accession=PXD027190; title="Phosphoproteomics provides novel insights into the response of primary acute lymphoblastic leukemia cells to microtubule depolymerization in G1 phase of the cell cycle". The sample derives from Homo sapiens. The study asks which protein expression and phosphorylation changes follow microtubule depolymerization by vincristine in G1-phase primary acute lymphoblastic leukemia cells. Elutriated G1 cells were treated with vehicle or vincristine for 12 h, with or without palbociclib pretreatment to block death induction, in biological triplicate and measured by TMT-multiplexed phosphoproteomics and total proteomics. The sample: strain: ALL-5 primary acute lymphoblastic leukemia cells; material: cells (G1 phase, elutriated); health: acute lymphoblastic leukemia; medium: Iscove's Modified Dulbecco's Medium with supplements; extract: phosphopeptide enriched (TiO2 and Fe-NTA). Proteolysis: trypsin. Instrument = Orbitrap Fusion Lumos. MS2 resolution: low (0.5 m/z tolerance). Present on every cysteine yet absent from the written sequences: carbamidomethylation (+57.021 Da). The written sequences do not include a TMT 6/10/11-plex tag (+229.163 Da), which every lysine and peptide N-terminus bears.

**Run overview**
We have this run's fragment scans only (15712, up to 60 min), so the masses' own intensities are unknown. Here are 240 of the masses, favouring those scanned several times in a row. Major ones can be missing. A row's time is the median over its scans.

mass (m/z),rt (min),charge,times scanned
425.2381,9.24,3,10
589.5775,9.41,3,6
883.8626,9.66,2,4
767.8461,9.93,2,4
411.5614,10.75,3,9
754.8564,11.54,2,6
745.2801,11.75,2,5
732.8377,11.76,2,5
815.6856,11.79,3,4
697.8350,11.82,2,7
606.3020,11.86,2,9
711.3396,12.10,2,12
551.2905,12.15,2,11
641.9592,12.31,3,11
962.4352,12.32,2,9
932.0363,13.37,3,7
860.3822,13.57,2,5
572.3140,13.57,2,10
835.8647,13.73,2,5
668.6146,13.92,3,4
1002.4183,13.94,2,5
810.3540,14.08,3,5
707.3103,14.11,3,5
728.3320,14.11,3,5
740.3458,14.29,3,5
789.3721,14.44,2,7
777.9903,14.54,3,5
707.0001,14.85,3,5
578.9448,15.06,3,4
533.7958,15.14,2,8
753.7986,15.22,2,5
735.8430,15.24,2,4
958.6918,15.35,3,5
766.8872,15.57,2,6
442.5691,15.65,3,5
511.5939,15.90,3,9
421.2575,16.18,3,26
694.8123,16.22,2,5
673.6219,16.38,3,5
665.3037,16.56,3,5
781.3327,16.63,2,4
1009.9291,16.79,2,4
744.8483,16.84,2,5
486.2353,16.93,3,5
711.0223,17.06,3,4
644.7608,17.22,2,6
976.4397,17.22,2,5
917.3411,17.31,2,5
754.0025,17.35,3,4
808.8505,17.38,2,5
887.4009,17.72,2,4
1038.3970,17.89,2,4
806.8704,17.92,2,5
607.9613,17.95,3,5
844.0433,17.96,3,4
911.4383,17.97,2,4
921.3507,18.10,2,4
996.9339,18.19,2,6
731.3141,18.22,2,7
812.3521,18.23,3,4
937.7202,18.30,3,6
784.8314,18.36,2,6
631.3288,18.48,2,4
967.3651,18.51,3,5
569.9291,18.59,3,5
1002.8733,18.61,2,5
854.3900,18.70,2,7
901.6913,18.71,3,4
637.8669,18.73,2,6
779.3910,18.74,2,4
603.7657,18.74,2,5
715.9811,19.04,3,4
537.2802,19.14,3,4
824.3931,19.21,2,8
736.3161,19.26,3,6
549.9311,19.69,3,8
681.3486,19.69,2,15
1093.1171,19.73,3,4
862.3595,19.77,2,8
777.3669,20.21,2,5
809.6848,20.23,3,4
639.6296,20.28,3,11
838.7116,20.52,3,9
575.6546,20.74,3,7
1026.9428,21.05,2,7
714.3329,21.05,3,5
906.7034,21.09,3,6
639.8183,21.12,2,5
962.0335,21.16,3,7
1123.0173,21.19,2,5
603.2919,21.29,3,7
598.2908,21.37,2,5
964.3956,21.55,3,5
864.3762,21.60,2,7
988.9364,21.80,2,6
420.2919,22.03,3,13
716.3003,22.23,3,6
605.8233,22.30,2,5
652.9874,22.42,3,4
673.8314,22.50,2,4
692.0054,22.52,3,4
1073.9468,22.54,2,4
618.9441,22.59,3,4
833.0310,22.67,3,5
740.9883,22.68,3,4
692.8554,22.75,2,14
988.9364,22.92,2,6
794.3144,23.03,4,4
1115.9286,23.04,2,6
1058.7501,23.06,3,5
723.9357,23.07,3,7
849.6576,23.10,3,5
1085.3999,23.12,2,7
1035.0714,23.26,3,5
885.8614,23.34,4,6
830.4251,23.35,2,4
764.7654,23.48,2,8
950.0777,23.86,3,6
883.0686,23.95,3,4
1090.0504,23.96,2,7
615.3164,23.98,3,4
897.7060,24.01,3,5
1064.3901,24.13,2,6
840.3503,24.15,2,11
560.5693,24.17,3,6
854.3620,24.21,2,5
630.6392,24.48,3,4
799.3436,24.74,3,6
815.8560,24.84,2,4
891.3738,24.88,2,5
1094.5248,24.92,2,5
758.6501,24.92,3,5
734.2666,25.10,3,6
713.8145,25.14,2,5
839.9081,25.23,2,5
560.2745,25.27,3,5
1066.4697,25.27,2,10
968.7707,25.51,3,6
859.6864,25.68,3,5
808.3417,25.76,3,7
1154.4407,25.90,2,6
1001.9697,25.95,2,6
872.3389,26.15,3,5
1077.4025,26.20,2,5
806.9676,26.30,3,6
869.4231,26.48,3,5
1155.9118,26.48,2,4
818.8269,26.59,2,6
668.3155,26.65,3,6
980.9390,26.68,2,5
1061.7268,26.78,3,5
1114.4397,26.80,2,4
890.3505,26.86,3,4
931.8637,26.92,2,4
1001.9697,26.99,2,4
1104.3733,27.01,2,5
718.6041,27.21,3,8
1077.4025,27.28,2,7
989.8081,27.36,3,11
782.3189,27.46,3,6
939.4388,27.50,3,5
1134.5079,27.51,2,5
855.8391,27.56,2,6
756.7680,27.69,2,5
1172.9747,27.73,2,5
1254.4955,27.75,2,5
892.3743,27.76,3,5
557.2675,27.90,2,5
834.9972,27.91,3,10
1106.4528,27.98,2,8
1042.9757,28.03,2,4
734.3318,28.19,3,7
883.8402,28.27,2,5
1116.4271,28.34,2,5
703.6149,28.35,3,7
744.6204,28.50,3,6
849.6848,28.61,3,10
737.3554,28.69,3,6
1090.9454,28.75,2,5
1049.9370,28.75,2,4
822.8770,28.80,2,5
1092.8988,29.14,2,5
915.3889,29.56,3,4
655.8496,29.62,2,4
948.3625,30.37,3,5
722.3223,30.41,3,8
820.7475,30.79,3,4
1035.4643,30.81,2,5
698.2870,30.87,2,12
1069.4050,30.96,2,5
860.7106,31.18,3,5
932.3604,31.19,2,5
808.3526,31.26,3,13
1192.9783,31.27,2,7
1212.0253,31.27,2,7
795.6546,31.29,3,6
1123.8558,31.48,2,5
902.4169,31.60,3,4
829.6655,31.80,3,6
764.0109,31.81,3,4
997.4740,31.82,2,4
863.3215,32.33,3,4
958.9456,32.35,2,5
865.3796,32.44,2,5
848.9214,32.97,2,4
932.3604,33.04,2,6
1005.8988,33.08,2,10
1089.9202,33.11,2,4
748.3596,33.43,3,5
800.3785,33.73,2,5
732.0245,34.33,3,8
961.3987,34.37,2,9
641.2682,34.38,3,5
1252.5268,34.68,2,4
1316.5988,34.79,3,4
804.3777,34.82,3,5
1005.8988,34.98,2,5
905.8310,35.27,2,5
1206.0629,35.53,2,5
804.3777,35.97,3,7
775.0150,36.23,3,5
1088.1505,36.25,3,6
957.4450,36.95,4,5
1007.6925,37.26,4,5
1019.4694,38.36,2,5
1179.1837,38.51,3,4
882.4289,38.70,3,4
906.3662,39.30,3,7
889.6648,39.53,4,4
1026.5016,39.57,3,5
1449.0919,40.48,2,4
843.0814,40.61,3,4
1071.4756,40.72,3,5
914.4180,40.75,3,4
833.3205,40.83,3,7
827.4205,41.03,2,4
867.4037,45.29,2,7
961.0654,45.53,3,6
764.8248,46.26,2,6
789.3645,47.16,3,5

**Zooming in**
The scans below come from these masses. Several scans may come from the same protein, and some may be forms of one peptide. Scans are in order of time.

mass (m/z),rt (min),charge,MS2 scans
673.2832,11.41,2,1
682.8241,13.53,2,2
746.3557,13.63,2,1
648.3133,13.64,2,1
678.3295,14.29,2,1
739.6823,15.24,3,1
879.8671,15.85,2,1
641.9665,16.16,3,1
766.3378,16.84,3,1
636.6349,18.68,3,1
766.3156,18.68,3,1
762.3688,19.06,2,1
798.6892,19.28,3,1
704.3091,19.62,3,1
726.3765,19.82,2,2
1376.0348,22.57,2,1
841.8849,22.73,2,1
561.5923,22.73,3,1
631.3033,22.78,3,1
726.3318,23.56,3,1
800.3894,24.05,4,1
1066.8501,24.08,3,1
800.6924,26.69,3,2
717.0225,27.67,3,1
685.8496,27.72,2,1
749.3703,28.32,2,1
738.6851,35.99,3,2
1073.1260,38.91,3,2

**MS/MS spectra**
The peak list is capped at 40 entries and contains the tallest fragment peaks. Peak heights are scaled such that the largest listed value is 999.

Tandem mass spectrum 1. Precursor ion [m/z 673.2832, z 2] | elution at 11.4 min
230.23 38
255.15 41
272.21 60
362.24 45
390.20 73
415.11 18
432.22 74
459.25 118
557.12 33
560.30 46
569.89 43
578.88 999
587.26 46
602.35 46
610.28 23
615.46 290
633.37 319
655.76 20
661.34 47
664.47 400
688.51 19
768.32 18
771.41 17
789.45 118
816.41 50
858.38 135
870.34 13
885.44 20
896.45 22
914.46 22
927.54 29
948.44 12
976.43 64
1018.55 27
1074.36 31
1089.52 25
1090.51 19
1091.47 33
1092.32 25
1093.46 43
Fragment ions:
664.47	precursor-H2O++
858.38	y7-H3PO4+
789.45	y6+
459.25	b2-H3PO4+
432.22	y3+
390.20	b1+
976.43	b6-H3PO4+
272.21	y2+
816.41	b5-H3PO4+
661.34	y5+
587.26	b3-H3PO4+
560.30	y4+
362.24	a1+
255.15	y2-NH3+
557.12	b2+
1074.36	b6+
914.46	b5+
896.45	b5-H2O+
768.32	b4-H2O+
771.41	y6-H2O+
Interpretation: CS[Phospho]QTQCPR
How sure: almost certain
Runners-up: -
From: Protein PML (PML, P29590)

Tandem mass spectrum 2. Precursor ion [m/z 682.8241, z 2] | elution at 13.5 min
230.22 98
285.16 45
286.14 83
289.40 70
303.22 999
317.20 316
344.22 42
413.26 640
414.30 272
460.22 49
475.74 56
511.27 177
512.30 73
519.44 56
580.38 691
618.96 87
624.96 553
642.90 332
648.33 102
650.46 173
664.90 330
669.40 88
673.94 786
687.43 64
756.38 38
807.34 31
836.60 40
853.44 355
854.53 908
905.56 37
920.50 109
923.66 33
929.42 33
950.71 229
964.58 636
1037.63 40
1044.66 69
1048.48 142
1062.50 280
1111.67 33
Fragment ions:
303.22	y2+
854.53	y7+
673.94	precursor-H2O++
580.38	b4-H3PO4+
964.58	b8-H3PO4+
853.44	y8-H3PO4+
317.20	b1+
1062.50	b8+
414.30	b2+
511.27	b3+
650.46	a4+
1048.48	y9+
669.40	y6-H2O+
286.14	y2-NH3+
512.30	b3+ M+1
687.43	y6+
475.74	y9-H3PO4++
519.44	y4+
285.16	y2-H2O+
344.22	y6++
756.38	y7-H3PO4+
929.42	b7-H2O+
Interpretation: SPPS[Phospho]PATDQR
How sure: almost certain
Runners-up: -
From: Capping protein, Arp2/3 and myosin-I linker protein 2 (CARMIL2, Q6F5E8)

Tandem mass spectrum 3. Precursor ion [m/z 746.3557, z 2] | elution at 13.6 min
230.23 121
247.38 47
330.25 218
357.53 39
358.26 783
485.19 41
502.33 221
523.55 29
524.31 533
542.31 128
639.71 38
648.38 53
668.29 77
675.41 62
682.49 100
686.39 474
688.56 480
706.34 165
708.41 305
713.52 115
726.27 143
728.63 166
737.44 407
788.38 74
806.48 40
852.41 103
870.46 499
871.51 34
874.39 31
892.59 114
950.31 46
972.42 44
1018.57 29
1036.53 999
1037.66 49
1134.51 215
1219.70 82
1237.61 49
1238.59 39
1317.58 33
Fragment ions:
1036.53	y10-H3PO4+
358.26	b1+
524.31	b3-H2O+
686.39	y6+
737.44	precursor-H2O++
708.41	b5-H3PO4+
502.33	y4+
330.25	a1+
1134.51	y10+
542.31	b3+
892.59	b7-H3PO4+
852.41	y8-H3PO4+
1219.70	b10-H3PO4+
668.29	y6-H2O+
788.38	b5-H2O+
1037.66	y10-H3PO4+ M+1
950.31	y8+
972.42	b7-H2O+
485.19	y4-NH3+
806.48	b5+
1317.58	b10+
Interpretation: QPSPS[Phospho]PSPTER
How sure: more likely than not
Runners-up: QPS[Phospho]PSPSPTER - less likely
From: Protein PML (PML, P29590)

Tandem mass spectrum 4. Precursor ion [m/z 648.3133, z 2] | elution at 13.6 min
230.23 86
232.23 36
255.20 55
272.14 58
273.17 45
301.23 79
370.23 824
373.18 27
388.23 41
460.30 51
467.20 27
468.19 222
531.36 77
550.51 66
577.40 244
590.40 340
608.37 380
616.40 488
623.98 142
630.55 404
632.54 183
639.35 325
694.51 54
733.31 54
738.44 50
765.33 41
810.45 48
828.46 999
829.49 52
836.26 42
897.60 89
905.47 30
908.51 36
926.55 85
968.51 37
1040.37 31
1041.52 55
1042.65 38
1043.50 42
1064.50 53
Fragment ions:
828.46	y8+
370.23	b2-H3PO4+
639.35	precursor-H2O++
468.19	b2+
897.60	y9-H3PO4+
926.55	b8-H3PO4+
301.23	b1+
531.36	y5+
272.14	y2+
255.20	y2-NH3+
829.49	y8+ M+1
460.30	y4+
738.44	b6-H3PO4+
810.45	y8-H2O+
765.33	b5+
905.47	b7-H2O+
373.18	y3+
467.20	b3-H3PO4+
Interpretation: AS[Phospho]PEAASTPR
How sure: almost certain
Runners-up: -
From: Protein PML (PML, P29590)

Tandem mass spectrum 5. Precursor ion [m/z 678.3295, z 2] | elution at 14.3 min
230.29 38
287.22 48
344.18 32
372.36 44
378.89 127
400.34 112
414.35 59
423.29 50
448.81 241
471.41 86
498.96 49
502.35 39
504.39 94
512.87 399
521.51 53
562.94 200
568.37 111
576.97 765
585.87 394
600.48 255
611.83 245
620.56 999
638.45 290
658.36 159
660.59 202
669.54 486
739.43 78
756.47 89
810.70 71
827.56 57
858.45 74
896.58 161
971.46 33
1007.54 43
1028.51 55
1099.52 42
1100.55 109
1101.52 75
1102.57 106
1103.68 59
Fragment ions:
576.97	b9-H3PO4++
669.54	precursor-H2O++
512.87	b8-H3PO4++
600.48	b4+
448.81	b7-H3PO4++
896.58	b7-H3PO4+
658.36	y6-H3PO4+
378.89	y6++ or b5++
400.34	b2+
756.47	y6+ or b5+
471.41	b3+
858.45	y8-H3PO4+
810.70	b6-NH3+
414.35	b6++
827.56	b6+
287.22	b1+
372.36	a2+
502.35	y5-H3PO4+
971.46	y9-H3PO4+
344.18	y3-H2O+
Interpretation: GLAERAS[Phospho]QQS
How sure: highly likely
Runners-up: -
From: Protein PML (PML, P29590)

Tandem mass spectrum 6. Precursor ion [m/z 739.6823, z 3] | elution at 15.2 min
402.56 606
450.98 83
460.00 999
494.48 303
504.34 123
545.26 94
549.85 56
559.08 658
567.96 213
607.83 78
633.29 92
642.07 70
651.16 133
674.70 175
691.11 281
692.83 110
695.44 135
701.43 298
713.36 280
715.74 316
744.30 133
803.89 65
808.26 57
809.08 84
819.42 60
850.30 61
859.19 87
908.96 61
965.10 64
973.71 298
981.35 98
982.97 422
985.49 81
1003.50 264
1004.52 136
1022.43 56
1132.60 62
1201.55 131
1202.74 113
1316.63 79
Fragment ions:
460.00	b4++
559.08	b6-H3PO4++
402.56	b3++
494.48	b5-H3PO4++
691.11	b8-H2O++
1003.50	y9+
1004.52	y9+ M+1
744.30	y6-H2O+ or b10-H3PO4++
651.16	b8-H3PO4++
1201.55	y11-H3PO4+
504.34	y4+
1202.74	y11-H3PO4+ M+1
633.29	y5+
859.19	b12-H3PO4++
985.49	y9-H2O+
1316.63	y12-H3PO4+
1132.60	y10+
819.42	y7+
808.26	b11-H3PO4++
1022.43	b14++
Interpretation: TKDDS[Phospho]EPSGEETVER
How sure: almost certain
Runners-up: -
From: Inositol 1,4,5-triphosphate receptor associated 2 (IRAG2, Q12912)

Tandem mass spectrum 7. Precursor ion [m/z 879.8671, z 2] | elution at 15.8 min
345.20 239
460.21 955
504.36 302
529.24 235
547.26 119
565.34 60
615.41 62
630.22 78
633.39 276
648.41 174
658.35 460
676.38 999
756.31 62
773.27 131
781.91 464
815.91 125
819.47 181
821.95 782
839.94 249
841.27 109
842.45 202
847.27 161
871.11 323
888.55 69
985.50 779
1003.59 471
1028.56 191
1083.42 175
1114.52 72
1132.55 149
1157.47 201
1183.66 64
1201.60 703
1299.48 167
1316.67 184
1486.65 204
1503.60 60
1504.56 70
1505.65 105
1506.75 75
Relative to scan 6, the neutral mass is about 458.31 Da lighter. Shared peaks include that scan's y4+, y5+ and y7+.
Fragment ions:
676.38	b4+
460.21	b2+
985.50	y9-H3PO4+
1201.60	y11-H3PO4+
658.35	b4-H2O+
871.11	precursor-H2O++
504.36	y4+
633.39	y5+
345.20	b1+
529.24	b3-H2O+
1486.65	b12-H3PO4+
842.45	b6-H3PO4+
1157.47	b9-H3PO4+
1028.56	b8-H3PO4+
1316.67	y12-H3PO4+
819.47	y7+
1083.42	y9+
648.41	a4+
1299.48	y11+
773.27	b5+
547.26	b3+
1114.52	y10-H3PO4+
888.55	y8-H3PO4+
756.31	b5-NH3+
615.41	y5-H2O+
Interpretation: DDSEPS[Phospho]GEETVER
How sure: more likely than not
Runners-up: DDS[Phospho]EPSGEETVER - less likely
From: Inositol 1,4,5-triphosphate receptor associated 2 (IRAG2, Q12912)

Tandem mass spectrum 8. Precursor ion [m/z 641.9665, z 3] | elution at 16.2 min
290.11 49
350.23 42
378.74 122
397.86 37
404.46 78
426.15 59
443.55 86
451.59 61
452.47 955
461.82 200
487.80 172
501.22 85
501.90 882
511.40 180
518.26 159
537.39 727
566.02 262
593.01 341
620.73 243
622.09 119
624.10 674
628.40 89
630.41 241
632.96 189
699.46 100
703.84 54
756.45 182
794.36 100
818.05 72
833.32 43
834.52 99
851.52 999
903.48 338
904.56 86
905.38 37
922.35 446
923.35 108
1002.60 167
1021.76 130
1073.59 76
Fragment ions:
851.52	y7+
452.47	b7++
501.90	b8++
537.39	b9++
922.35	y8+
903.48	b7+
566.02	b10++
461.82	y8++
756.45	b6+
511.40	y9++
1002.60	b8+
518.26	y4+
378.74	b6++
923.35	y8+ M+1
794.36	y6+
699.46	b5+
628.40	b4+
904.56	b7+ M+1
501.22	y4-NH3+
1073.59	b9+
818.05	b14++
426.15	y7++
703.84	b12++
290.11	y2+
833.32	y7-H2O+
350.23	b5++
397.86	y6++
Interpretation: NIGNAGM[Oxidation]VAGM[Oxidation]ENNDR
How sure: almost certain
Runners-up: -
From: Inositol 1,4,5-triphosphate receptor associated 2 (IRAG2, Q12912)

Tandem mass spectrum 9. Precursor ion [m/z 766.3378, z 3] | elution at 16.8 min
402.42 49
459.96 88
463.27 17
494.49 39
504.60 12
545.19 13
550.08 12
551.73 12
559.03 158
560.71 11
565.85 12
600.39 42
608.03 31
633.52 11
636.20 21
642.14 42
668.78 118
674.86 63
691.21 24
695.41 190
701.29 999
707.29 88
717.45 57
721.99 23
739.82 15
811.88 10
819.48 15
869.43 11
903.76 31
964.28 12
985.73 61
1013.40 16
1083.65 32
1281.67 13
Against scan 6, this peptide measures about 79.97 Da heavier. Shared peaks include scan 6's b3++, b4++ and y7+. Moved by the same mass: scan 6's y9+ to 1083.65.
Fragment ions:
559.03	b6-H3PO4++
459.96	b4++
402.42	b3++
494.49	b5-H3PO4++
1083.65	y9+
691.21	b8-H3PO4++
819.48	y7+
Interpretation: TKDDS[Phospho]EPS[Phospho]GEETVER
How sure: highly likely
Runners-up: -
From: Inositol 1,4,5-triphosphate receptor associated 2 (IRAG2, Q12912)

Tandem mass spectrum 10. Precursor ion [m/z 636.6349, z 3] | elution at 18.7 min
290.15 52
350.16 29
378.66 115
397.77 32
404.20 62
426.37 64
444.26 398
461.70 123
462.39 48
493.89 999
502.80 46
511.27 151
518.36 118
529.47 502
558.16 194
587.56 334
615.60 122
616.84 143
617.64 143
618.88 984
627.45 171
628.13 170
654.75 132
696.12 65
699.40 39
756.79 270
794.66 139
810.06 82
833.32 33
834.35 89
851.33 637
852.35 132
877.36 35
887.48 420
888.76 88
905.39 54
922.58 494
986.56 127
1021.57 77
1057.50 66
Compared with scan 8, this peptide measures about 15.99 Da lighter. Shared peaks include that scan's y2+, y4+, y6++, y7+, y7++, y8+, y8++ and y9++. Moved by the same mass, divided by the ion's charge: that scan's b7+ to 887.48, b7++ to 444.26, b8+ to 986.56, b8++ to 493.89, b9+ to 1057.50.
Fragment ions:
493.89	b8++
851.33	y7+
529.47	b9++
922.58	y8+
887.48	b7+
444.26	b7++
558.16	b10++
511.27	y9++
852.35	y7+ M+1
986.56	b8+
461.70	y8++
518.36	y4+
834.35	y7-NH3+
810.06	b14++
1021.57	y9+
1057.50	b9+
696.12	b12++
426.37	y7++
404.20	y3+
905.39	y8-NH3+
290.15	y2+
699.40	b5+
833.32	y7-H2O+
397.77	y6++
Interpretation: NIGNAGMVAGM[Oxidation]ENNDR
How sure: almost certain
Runners-up: -
From: Inositol 1,4,5-triphosphate receptor associated 2 (IRAG2, Q12912)

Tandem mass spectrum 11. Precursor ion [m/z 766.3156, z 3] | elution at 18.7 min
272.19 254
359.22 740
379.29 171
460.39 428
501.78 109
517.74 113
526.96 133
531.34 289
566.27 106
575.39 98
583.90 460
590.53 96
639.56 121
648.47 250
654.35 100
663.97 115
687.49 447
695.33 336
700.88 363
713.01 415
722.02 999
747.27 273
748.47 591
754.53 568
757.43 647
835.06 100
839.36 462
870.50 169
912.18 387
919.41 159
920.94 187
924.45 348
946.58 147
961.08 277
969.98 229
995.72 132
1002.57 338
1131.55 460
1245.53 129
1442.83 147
Fragment ions:
722.02	b11-H3PO4++
359.22	y3+
757.43	y7+
839.36	b6+
583.90	y10++
1131.55	b8+
687.49	b10++
460.39	y4+
924.45	y8+
1002.57	b7+
531.34	y5+
961.08	b15-H2O++
272.19	y2+
648.47	y11++
969.98	b15++
920.94	b15-H3PO4++
379.29	y7++
870.50	b14-H3PO4++
919.41	b14++
526.96	y9++
1245.53	b9+
639.56	y11-H2O++
501.78	b7++
566.27	b8++
654.35	b4+
835.06	b13-H3PO4++
Interpretation: AAS[Phospho]DGQYENQS[Phospho]PEATSPR
How sure: almost certain
Runners-up: -
From: Tensin-1 (TNS1, Q9HBL0)

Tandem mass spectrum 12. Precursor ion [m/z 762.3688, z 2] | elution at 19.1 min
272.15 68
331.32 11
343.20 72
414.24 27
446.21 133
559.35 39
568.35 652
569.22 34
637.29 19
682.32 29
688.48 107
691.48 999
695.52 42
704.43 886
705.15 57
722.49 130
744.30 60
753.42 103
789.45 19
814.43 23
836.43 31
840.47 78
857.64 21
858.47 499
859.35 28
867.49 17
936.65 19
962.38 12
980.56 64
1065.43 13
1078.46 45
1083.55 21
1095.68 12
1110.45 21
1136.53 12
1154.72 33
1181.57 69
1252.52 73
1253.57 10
Fragment ions:
568.35	y6+
858.47	b6-H3PO4+
446.21	b2+
688.48	b4+
753.42	precursor-H2O++
1252.52	b10+
343.20	y3+
1181.57	b9+
272.15	y2+
980.56	y10-H3PO4+
1078.46	y10+
559.35	b3+
569.22	y6+ M+1
1154.72	b10-H3PO4+
836.43	y8+
859.35	b6-H3PO4+ M+1
414.24	y4+
1083.55	b9-H3PO4+
1110.45	b8+
637.29	y7-H3PO4+
789.45	b5+
867.49	y9-H3PO4+
1095.68	y11-H3PO4+
1253.57	b10+ M+1
Interpretation: TDLETS[Phospho]PGAAPR
How sure: almost certain
Runners-up: -
From: Capping protein, Arp2/3 and myosin-I linker protein 2 (CARMIL2, Q6F5E8)

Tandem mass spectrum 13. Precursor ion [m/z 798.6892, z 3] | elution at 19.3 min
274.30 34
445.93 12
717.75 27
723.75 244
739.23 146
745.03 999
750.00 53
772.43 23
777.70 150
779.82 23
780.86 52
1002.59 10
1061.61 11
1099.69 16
Fragment ions:
739.23	b6-NH3+
274.30	y4-H3PO4++
445.93	y7-H3PO4++
1061.61	b18-H3PO4++
1002.59	b8+
Interpretation: NIGNAGM[Oxidation]VAGM[Oxidation]ENNDRFS[Phospho]R
How sure: about even
Runners-up: -
From: Inositol 1,4,5-triphosphate receptor associated 2 (IRAG2, Q12912), if the peptide is right

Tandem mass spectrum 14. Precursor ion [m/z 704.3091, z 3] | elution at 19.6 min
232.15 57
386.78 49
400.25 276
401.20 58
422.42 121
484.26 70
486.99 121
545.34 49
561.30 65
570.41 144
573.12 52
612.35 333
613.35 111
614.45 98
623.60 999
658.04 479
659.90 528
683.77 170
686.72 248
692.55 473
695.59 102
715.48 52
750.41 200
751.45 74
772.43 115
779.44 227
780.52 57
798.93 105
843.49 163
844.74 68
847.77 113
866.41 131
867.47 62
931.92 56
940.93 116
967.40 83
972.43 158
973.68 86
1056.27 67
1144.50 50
Fragment ions:
623.60	b11++
658.04	b12-H2O++
612.35	y6+
400.25	y4+
779.44	y7+
843.49	b7+
972.43	b8+
570.41	y11++
866.41	y8+
486.99	b8++
422.42	b7++
772.43	b6+
613.35	y6+ M+1
798.93	b14++
967.40	y9+
484.26	y9++
561.30	y11-H2O++
867.47	y8+ M+1
401.20	y4+ M+1
232.15	y2+
780.52	y7+ M+1
715.48	b5+
1144.50	b10+
545.34	b3+
386.78	b6++
Interpretation: GEELGGAEGDTSS[Phospho]PDPAGR
How sure: highly likely
Runners-up: GEELGGAEGDTS[Phospho]SPDPAGR - less likely
From: Capping protein, Arp2/3 and myosin-I linker protein 2 (CARMIL2, Q6F5E8)

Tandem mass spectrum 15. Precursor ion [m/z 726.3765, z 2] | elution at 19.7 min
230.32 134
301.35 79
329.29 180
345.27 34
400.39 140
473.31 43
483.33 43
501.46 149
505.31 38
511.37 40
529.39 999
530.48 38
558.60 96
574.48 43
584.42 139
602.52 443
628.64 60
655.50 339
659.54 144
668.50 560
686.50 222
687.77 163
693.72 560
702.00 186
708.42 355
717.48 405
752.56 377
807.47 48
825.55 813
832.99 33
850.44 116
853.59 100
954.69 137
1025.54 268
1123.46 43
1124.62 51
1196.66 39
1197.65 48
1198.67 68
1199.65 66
Fragment ions:
529.39	y5+
825.55	b7-H3PO4+
602.52	b4+
717.48	precursor-H2O++
752.56	y8-H3PO4+
655.50	y7-H3PO4+
1025.54	y11-H3PO4+
329.29	b1+
501.46	b3+
400.39	b2+
584.42	b4-H2O+
954.69	y10-H3PO4+
850.44	y8+
853.59	y9-H3PO4+
301.35	a1+
1123.46	y11+
473.31	a3+
483.33	b3-H2O+
574.48	a4+
511.37	y5-H2O+
530.48	y5+ M+1
345.27	y3+
Interpretation: VATTPGS[Phospho]PSLGR
How sure: almost certain
Runners-up: -
From: Tensin-1 (TNS1, Q9HBL0)

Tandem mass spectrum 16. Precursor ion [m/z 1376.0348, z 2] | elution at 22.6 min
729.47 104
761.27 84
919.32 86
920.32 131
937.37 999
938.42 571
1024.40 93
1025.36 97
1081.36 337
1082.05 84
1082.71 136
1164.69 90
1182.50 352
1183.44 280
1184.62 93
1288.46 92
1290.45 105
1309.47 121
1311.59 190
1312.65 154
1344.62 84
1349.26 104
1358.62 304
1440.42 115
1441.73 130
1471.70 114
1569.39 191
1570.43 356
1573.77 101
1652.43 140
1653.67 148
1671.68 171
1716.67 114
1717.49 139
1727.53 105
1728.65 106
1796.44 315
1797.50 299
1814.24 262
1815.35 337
Fragment ions:
1182.50	y10-H3PO4+
1815.35	y14+
1183.44	y10-H3PO4+ M+1
1569.39	b10-NH3+
1471.70	b9+
Interpretation: GGYWY[Phospho]NCCTDS[Phospho]NLNGVYYR
How sure: less likely
Runners-up: GGY[Phospho]WYNCCTDS[Phospho]NLNGVYYR - less likely; GGYWYNCCT[Phospho]DS[Phospho]NLNGVYYR - less likely
From: Angiopoietin-related protein 7 (ANGPTL7, O43827), if the peptide is right

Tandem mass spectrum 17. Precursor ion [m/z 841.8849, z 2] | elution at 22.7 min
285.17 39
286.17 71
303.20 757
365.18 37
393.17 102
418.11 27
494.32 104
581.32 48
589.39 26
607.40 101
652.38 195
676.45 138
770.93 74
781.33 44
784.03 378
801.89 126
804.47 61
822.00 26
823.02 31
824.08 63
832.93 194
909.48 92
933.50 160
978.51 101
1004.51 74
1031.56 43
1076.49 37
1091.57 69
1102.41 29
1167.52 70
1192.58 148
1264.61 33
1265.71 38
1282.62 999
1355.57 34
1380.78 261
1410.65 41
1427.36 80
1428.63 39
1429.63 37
Fragment ions:
1282.62	b9-H3PO4+
303.20	y2+
1380.78	b9+
652.38	y5+
832.93	precursor-H2O++
933.50	b6-H3PO4+
1192.58	y10-H3PO4+
676.45	b4-H3PO4+
494.32	b2+
393.17	b1+
607.40	b3+
978.51	y8-H3PO4+
909.48	y7+
1004.51	b7-H3PO4+
286.17	y2-NH3+
1167.52	b8-H3PO4+
1091.57	y9-H3PO4+
804.47	b5-H3PO4+
581.32	y4+
781.33	y6+
1031.56	b6+
1410.65	b10-H3PO4+
285.17	y2-H2O+
1265.71	b8+
365.18	a1+
1076.49	y8+
1102.41	b7+
418.11	y3+
589.39	b3-H2O+
Interpretation: YTIS[Phospho]QEAYDQR
How sure: almost certain
Runners-up: -
From: Tubulin-folding cofactor B (TBCB, Q99426)

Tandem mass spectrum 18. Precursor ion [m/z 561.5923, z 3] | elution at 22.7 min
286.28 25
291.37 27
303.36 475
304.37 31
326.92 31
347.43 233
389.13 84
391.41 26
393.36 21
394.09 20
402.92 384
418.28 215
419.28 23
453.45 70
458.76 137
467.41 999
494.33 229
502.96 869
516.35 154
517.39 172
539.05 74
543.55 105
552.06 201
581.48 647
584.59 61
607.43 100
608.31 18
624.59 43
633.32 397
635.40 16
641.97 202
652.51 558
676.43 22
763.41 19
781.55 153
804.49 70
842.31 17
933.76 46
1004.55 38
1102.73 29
The same neutral mass as scan 17, at another charge and at about the same time. Shared peaks include that scan's b2+, b3+, b7+, y2+, y3+, y4+, y5+ and y6+.
Fragment ions:
467.41	b6-H3PO4++
502.96	b7-H3PO4++
581.48	y4+
652.51	y5+
303.36	y2+
633.32	b8++
402.92	b5-H3PO4++
494.33	b2+
418.28	y3+
641.97	b9-H3PO4++
552.06	b7++
516.35	b6++
781.55	y6+
607.43	b3+
539.05	y8++
804.49	b5-H3PO4+
584.59	b8-H3PO4++
933.76	b6-H3PO4+
624.59	b8-H2O++
1004.55	b7-H3PO4+
326.92	y5++
1102.73	b7+
291.37	y4++
391.41	y6++
286.28	y2-NH3+
419.28	y3+ M+1
676.43	b4-H3PO4+
393.36	b1+
608.31	b3+ M+1
Interpretation: YTIS[Phospho]QEAYDQR
How sure: almost certain
Runners-up: -
From: Tubulin-folding cofactor B (TBCB, Q99426)

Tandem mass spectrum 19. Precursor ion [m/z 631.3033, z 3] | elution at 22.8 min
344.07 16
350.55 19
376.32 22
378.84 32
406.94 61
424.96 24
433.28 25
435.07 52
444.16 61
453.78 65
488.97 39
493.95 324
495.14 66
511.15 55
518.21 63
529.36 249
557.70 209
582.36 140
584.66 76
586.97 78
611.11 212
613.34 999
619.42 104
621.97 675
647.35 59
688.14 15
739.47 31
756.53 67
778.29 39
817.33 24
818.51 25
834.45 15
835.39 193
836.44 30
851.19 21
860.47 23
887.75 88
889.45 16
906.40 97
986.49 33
Relative to scan 10, the neutral mass is about 15.99 Da lighter. Shared peaks include that scan's b7+, b8+, b8++, b9++, b10++ and y4+. Moved by the same mass, divided by the ion's charge: that scan's y7+ to 835.39, y8+ to 906.40, y8++ to 453.78.
Fragment ions:
493.95	b8++
529.36	b9++
557.70	b10++
835.39	y7+
906.40	y8+
887.75	b7+
756.53	b6+
453.78	y8++
518.21	y4+
647.35	y5+
778.29	y6+
986.49	b8+
739.47	b6-NH3+
836.44	y7+ M+1
817.33	y7-H2O+
Interpretation: NIGNAGMVAGMENNDR
How sure: almost certain
Runners-up: -
From: Inositol 1,4,5-triphosphate receptor associated 2 (IRAG2, Q12912)

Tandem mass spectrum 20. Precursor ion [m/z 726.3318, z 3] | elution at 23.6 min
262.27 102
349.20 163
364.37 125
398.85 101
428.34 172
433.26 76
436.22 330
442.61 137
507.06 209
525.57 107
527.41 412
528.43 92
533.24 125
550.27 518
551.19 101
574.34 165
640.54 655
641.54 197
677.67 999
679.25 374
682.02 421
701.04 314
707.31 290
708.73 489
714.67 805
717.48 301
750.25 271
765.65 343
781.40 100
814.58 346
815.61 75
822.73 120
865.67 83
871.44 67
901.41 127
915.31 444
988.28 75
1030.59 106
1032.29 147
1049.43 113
Fragment ions:
714.67	b11++
640.54	b4+
550.27	y5+
915.31	b15++
682.02	y12++
527.41	b3+
679.25	y6+
814.58	b6+ or b13++
765.65	b13-H3PO4++
436.22	y4+
701.04	b12-H3PO4++
750.25	y7+
641.54	b4+ M+1
428.34	b2+
574.34	y10++
349.20	y3+
1032.29	y9+
533.24	y5-NH3+
364.37	b5++
822.73	b14-H3PO4++
1049.43	y10-H3PO4+
1030.59	b8+
262.27	y2+
551.19	y5+ M+1
528.43	b3+ M+1
433.26	y8++
871.44	b14++
Interpretation: VVVISSSEDS[Phospho]DAENSSSR
How sure: highly likely
Runners-up: -
From: Protein PML (PML, P29590)

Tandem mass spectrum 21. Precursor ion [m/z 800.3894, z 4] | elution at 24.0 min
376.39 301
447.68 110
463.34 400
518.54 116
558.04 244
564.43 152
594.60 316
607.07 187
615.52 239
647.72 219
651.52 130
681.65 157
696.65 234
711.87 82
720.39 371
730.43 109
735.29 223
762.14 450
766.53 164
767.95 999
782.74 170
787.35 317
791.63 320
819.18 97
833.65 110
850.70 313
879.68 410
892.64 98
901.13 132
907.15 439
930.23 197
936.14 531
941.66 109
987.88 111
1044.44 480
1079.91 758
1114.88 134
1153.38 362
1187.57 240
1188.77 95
Fragment ions:
1079.91	b19++
1044.44	b18++
463.34	y2+
1153.38	b20++
376.39	y1+
766.53	y5+
564.43	y3+
651.52	y4+
987.88	b17++
Interpretation: SAS[Phospho]PTIEAQGTSPAHDNIAFQDSTSK
How sure: about even
Runners-up: SASPTIEAQGTS[Phospho]PAHDNIAFQDSTSK - about even; S[Phospho]ASPTIEAQGTSPAHDNIAFQDSTSK - less likely; SASPTIEAQGT[Phospho]SPAHDNIAFQDSTSK - less likely
From: Inositol 1,4,5-triphosphate receptor associated 2 (IRAG2, Q12912)

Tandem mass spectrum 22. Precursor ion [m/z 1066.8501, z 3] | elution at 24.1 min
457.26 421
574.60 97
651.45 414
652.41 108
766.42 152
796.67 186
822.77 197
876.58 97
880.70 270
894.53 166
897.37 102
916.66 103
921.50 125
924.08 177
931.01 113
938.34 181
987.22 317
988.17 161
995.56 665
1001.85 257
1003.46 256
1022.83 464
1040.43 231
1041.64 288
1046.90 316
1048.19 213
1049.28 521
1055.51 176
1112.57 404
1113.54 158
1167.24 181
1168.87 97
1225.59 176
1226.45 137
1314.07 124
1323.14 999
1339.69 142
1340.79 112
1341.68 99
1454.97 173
Fragment ions:
1323.14	y23++
995.56	b7+
457.26	b3-H3PO4+
651.45	y4+
1112.57	y8+
987.22	b17++
1041.64	y7+
880.70	y14++
1003.46	y17++
796.67	y12++
1167.24	y20++
924.08	y15++
1225.59	y9+ or b22-H3PO4++
894.53	y6+
1113.54	y8+ M+1
766.42	y5+
1339.69	y10+
921.50	b16-H2O++
1340.79	y10+ M+1
Interpretation: SAS[Phospho]PTIEAQGTSPAHDNIAFQDSTSK
How sure: more likely than not
Runners-up: S[Phospho]ASPTIEAQGTSPAHDNIAFQDSTSK - less likely
From: Inositol 1,4,5-triphosphate receptor associated 2 (IRAG2, Q12912)

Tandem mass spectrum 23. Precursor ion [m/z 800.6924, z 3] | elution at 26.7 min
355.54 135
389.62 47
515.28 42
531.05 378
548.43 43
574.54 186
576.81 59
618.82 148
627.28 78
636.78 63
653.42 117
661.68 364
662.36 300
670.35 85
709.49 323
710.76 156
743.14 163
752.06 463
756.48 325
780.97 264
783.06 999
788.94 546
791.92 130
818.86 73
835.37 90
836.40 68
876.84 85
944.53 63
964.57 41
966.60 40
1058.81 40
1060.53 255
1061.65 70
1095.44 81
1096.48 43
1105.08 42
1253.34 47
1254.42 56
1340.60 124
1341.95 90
Fragment ions:
783.06	y15++
531.05	y10++
661.68	b10-H2O++
709.49	y7+
1060.53	y10+
574.54	y11++
710.76	b11-H2O++ or b11-NH3++
355.54	y7++
1340.60	b10+
653.42	y13++
835.37	b5+
1095.44	b7+
627.28	b9++
1061.65	y10+ M+1
576.81	b8++
389.62	y8-H3PO4++
1253.34	b9+
548.43	b7++
1096.48	b7+ M+1
515.28	y5+
966.60	b6+
Interpretation: EAFEEMEGTSPSS[Phospho]PPPSGVR
How sure: more likely than not
Runners-up: EAFEEMEGTSPS[Phospho]SPPPSGVR - less likely
From: Tensin-1 (TNS1, Q9HBL0)

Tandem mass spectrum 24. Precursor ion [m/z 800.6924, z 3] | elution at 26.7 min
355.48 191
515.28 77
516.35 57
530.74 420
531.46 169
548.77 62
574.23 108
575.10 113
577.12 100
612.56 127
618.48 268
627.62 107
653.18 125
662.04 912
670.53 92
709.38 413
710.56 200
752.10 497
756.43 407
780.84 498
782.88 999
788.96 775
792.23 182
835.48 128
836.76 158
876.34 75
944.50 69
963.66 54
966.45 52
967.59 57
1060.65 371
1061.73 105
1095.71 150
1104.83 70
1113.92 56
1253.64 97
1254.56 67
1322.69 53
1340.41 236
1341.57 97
Fragment ions:
662.04	b10-H2O++
530.74	y10++
709.38	y7+
1060.65	y10+
1340.41	b10+
710.56	y7+ M+1
355.48	y7++
1095.71	b7+
835.48	b5+
612.56	y6+
653.18	y13++
574.23	y11++
627.62	b9++
1061.73	y10+ M+1
577.12	b8++ or b3+
1341.57	b10+ M+1
1253.64	b9+
515.28	y5+
876.34	y8+
1104.83	b19-H2O++
1254.56	b9+ M+1
1113.92	b19++
963.66	y9+
1322.69	b10-H2O+
966.45	b6+
Interpretation: EAFEEMEGTSPSS[Phospho]PPPSGVR
How sure: highly likely
Runners-up: EAFEEMEGTSPS[Phospho]SPPPSGVR - less likely
From: Tensin-1 (TNS1, Q9HBL0)

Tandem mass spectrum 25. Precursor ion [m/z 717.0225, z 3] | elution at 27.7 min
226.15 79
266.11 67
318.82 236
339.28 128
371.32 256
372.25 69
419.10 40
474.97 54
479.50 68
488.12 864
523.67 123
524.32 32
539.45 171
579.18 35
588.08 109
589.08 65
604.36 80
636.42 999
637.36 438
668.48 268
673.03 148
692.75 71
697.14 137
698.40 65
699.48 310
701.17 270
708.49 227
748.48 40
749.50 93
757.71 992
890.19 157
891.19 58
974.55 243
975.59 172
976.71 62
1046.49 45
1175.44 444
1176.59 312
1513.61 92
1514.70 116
Fragment ions:
636.42	y6+
757.71	b11++
488.12	y9++
1175.44	b8+
637.36	y6+ M+1
1176.59	b8+ M+1
701.17	b10++
371.32	y3+
974.55	y9+
318.82	y6++
708.49	b11-H3PO4++
975.59	y9+ M+1
539.45	y5+ or b8-H3PO4++
890.19	b14++
523.67	b7++
588.08	y11++ or b9-H3PO4++
749.50	y7+
1513.61	b11+
372.25	y3+ M+1
474.97	b7-H3PO4++
1046.49	b7+
Interpretation: SQS[Phospho]FSEAEPQLPPAPVR
How sure: about even
Runners-up: SQSFS[Phospho]EAEPQLPPAPVR - less likely; S[Phospho]QSFSEAEPQLPPAPVR - less likely
From: Tensin-1 (TNS1, Q9HBL0)

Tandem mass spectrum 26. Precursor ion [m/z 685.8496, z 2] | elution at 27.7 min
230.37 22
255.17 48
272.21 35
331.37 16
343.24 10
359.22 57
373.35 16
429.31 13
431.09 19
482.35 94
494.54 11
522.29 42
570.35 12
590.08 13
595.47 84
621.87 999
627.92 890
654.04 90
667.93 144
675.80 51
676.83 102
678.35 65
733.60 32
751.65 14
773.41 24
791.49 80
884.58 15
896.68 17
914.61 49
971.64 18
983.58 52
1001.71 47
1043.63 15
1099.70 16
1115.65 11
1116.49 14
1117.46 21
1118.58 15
Fragment ions:
676.83	precursor-H2O++
482.35	y4+
595.47	y5+
791.49	b5-H3PO4+
678.35	b4-H3PO4+
359.22	b1+
914.61	y8-H3PO4+
255.17	y2-NH3+
1001.71	b7-H3PO4+
522.29	b2+
272.21	y2+
Interpretation: EYSS[Phospho]LPLPR
How sure: more likely than not
Runners-up: EYS[Phospho]SLPLPR - less likely
From: Inositol 1,4,5-triphosphate receptor associated 2 (IRAG2, Q12912)

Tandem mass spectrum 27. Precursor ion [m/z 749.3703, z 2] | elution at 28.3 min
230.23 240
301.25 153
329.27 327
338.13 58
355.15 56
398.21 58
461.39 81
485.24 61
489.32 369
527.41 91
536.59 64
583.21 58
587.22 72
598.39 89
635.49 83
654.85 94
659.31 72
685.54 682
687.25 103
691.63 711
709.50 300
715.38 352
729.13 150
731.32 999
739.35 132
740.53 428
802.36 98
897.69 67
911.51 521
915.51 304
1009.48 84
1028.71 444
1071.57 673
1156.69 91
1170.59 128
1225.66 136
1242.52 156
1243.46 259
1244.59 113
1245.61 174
Fragment ions:
685.54	y6-H3PO4+
1071.57	y9-H3PO4+
911.51	y8-H3PO4+
1028.71	b7+
740.53	precursor-H2O++
489.32	b2+
715.38	b4+
329.27	b1+
915.51	b6+
301.25	a1+
1225.66	b9-H3PO4+
802.36	b5+
1156.69	b8+
598.39	y5-H3PO4+
1009.48	y8+
461.39	a2+
897.69	b6-H2O+
536.59	y9-H3PO4++
485.24	y4-H3PO4+
583.21	y4+
Interpretation: VCPESLLQS[Phospho]R
How sure: almost certain
Runners-up: -
From: Inositol 1,4,5-triphosphate receptor associated 2 (IRAG2, Q12912)

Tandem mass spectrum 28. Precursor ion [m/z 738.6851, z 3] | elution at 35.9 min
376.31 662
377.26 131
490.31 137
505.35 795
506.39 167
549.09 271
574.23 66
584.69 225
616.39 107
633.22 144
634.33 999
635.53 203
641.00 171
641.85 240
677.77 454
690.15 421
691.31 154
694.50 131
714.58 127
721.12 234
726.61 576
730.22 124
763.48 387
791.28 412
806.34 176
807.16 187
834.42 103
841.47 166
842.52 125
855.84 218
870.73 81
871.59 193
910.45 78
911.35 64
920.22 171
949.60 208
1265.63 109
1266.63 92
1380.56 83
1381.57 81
Fragment ions:
634.33	y3+
505.35	y2+
376.31	y1+
726.61	b10++
677.77	b10-H3PO4++
791.28	b11++
763.48	y4+
549.09	b7-H3PO4++
641.85	b9-H3PO4++
855.84	b12++
949.60	y6+
806.34	b12-H3PO4++
920.22	b13++
506.39	y2+ M+1
841.47	b5+
633.22	b8++
490.31	b2+
1265.63	b8+
616.39	y3-H2O+
834.42	y5+
1266.63	b8+ M+1
1380.56	b9+
870.73	y13-H3PO4++ or b13-H3PO4++
1381.57	b9+ M+1
Interpretation: FISTYS[Phospho]WADAEEEK
How sure: more likely than not
Runners-up: FIS[Phospho]TYSWADAEEEK - less likely; FIST[Phospho]YSWADAEEEK - less likely
From: Inositol 1,4,5-triphosphate receptor associated 2 (IRAG2, Q12912)

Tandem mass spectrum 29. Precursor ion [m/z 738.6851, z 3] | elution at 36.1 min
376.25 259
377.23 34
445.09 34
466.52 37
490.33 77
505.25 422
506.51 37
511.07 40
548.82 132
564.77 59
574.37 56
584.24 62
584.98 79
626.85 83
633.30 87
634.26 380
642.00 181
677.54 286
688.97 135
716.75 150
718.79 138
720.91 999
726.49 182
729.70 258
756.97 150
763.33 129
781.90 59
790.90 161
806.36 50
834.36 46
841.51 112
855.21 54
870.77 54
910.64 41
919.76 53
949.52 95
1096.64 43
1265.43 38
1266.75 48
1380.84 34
Fragment ions:
505.25	y2+
634.26	y3+
677.54	b10-H3PO4++
376.25	y1+
726.49	b10++
642.00	b9-H3PO4++
790.90	b11++
548.82	b7-H3PO4++
763.33	y4+
841.51	b5+
949.52	y6+
633.30	b8++
490.33	b2+
584.24	b8-H3PO4++
781.90	b11-H2O++
855.21	b12++
806.36	b12-H3PO4++
834.36	y5+
1096.64	b7-H3PO4+
511.07	y7++
1265.43	b8+
377.23	b1+
Interpretation: FISTYS[Phospho]WADAEEEK
How sure: more likely than not
Runners-up: FIS[Phospho]TYSWADAEEEK - less likely
From: Inositol 1,4,5-triphosphate receptor associated 2 (IRAG2, Q12912)

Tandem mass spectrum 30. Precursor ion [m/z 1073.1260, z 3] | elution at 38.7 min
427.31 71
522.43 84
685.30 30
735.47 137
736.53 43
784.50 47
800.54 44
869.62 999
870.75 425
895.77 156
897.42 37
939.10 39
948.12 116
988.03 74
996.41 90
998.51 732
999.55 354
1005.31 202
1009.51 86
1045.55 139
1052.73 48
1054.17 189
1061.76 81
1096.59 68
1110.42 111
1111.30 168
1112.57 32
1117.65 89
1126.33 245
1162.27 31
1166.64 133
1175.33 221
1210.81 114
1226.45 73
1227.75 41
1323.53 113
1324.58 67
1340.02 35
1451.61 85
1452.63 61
Fragment ions:
869.62	y7+
998.51	y8+
870.75	y7+ M+1
999.55	y8+ M+1
1126.33	b18-H3PO4++
1175.33	b18++
1005.31	b16-H3PO4++
1054.17	b16++
735.47	b5+
948.12	y15++
1210.81	b9+
1323.53	b10+
1110.42	b17++
996.41	b15++
1009.51	b7+
1451.61	b11+
522.43	y4+
1061.76	y17++ or b17-H3PO4++
1226.45	y10+
427.31	b3-H3PO4+
1096.59	b8+
1324.58	b10+ M+1
1452.63	b11+ M+1
1052.73	y17-H2O++
736.53	b5+ M+1
939.10	y15-H2O++
1112.57	b9-H3PO4+
1162.27	y19++
685.30	y5+
Interpretation: AGS[Phospho]PLCNSNLQDS[Phospho]EEDIEPSYSLFR
How sure: almost certain
Runners-up: -
From: Rho GTPase-activating protein 35 (ARHGAP35, Q9NRY4)

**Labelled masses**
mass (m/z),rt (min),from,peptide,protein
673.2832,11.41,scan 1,CS[Phospho]QTQCPR,PML
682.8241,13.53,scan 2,SPPS[Phospho]PATDQR,CARMIL2
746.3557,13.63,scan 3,QPSPS[Phospho]PSPTER (site uncertain),PML
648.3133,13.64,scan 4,AS[Phospho]PEAASTPR,PML
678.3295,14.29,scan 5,GLAERAS[Phospho]QQS,PML
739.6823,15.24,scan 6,TKDDS[Phospho]EPSGEETVER,IRAG2
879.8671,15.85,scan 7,DDSEPS[Phospho]GEETVER (site uncertain),IRAG2
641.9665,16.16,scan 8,NIGNAGM[Oxidation]VAGM[Oxidation]ENNDR,IRAG2
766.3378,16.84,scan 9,TKDDS[Phospho]EPS[Phospho]GEETVER,IRAG2
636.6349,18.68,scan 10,NIGNAGMVAGM[Oxidation]ENNDR,IRAG2
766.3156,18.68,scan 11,AAS[Phospho]DGQYENQS[Phospho]PEATSPR,TNS1
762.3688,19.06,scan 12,TDLETS[Phospho]PGAAPR,CARMIL2
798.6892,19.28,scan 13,NIGNAGM[Oxidation]VAGM[Oxidation]ENNDRFS[Phospho]R (uncertain),"IRAG2, if the peptide is right"
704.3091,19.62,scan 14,GEELGGAEGDTSS[Phospho]PDPAGR (site uncertain),CARMIL2
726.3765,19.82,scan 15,VATTPGS[Phospho]PSLGR,TNS1
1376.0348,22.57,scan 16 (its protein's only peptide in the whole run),GGYWY[Phospho]NCCTDS[Phospho]NLNGVYYR (only a guess),"ANGPTL7, if the peptide is right (rests on one peptide)"
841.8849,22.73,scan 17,YTIS[Phospho]QEAYDQR,TBCB
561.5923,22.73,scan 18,YTIS[Phospho]QEAYDQR,TBCB
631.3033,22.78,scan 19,NIGNAGMVAGMENNDR,IRAG2
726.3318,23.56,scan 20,VVVISSSEDS[Phospho]DAENSSSR,PML
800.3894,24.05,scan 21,SAS[Phospho]PTIEAQGTSPAHDNIAFQDSTSK (site uncertain),IRAG2
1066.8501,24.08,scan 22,SAS[Phospho]PTIEAQGTSPAHDNIAFQDSTSK (site uncertain),IRAG2
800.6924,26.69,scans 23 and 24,EAFEEMEGTSPSS[Phospho]PPPSGVR (site uncertain),TNS1
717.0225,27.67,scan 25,SQS[Phospho]FSEAEPQLPPAPVR (site uncertain),TNS1
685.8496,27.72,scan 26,EYSS[Phospho]LPLPR (site uncertain),IRAG2
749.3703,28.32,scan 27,VCPESLLQS[Phospho]R,IRAG2
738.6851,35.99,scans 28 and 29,FISTYS[Phospho]WADAEEEK (site uncertain),IRAG2
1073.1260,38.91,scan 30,AGS[Phospho]PLCNSNLQDS[Phospho]EEDIEPSYSLFR,ARHGAP35

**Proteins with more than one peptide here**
- Scans 1, 3, 4, 5 and 20: 5 peptides of Protein PML (PML, P29590). These scans cover residues 34-44, 402-411, 479-486, 556-573 and 873-882 of its 882 residues.
- Scans 2, 12 and 14: 3 peptides of Capping protein, Arp2/3 and myosin-I linker protein 2 (CARMIL2, Q6F5E8). These scans cover residues 1115-1126, 1145-1163 and 1420-1429 of its 1435 residues.
- Scans 6, 7, 8, 9, 10, 19, 21, 22, 26, 27, 28 and 29: 7 peptides of Inositol 1,4,5-triphosphate receptor associated 2 (IRAG2, Q12912). These scans cover residues 71-89, 129-154, 382-397, 422-435 and 440-454 of its 555 residues. Scan 13 may belong here too.
- Scans 11, 15, 23, 24 and 25: 4 peptides of Tensin-1 (TNS1, Q9HBL0). These scans cover residues 744-760, 1022-1039, 1076-1095 and 1367-1378 of its 1839 residues.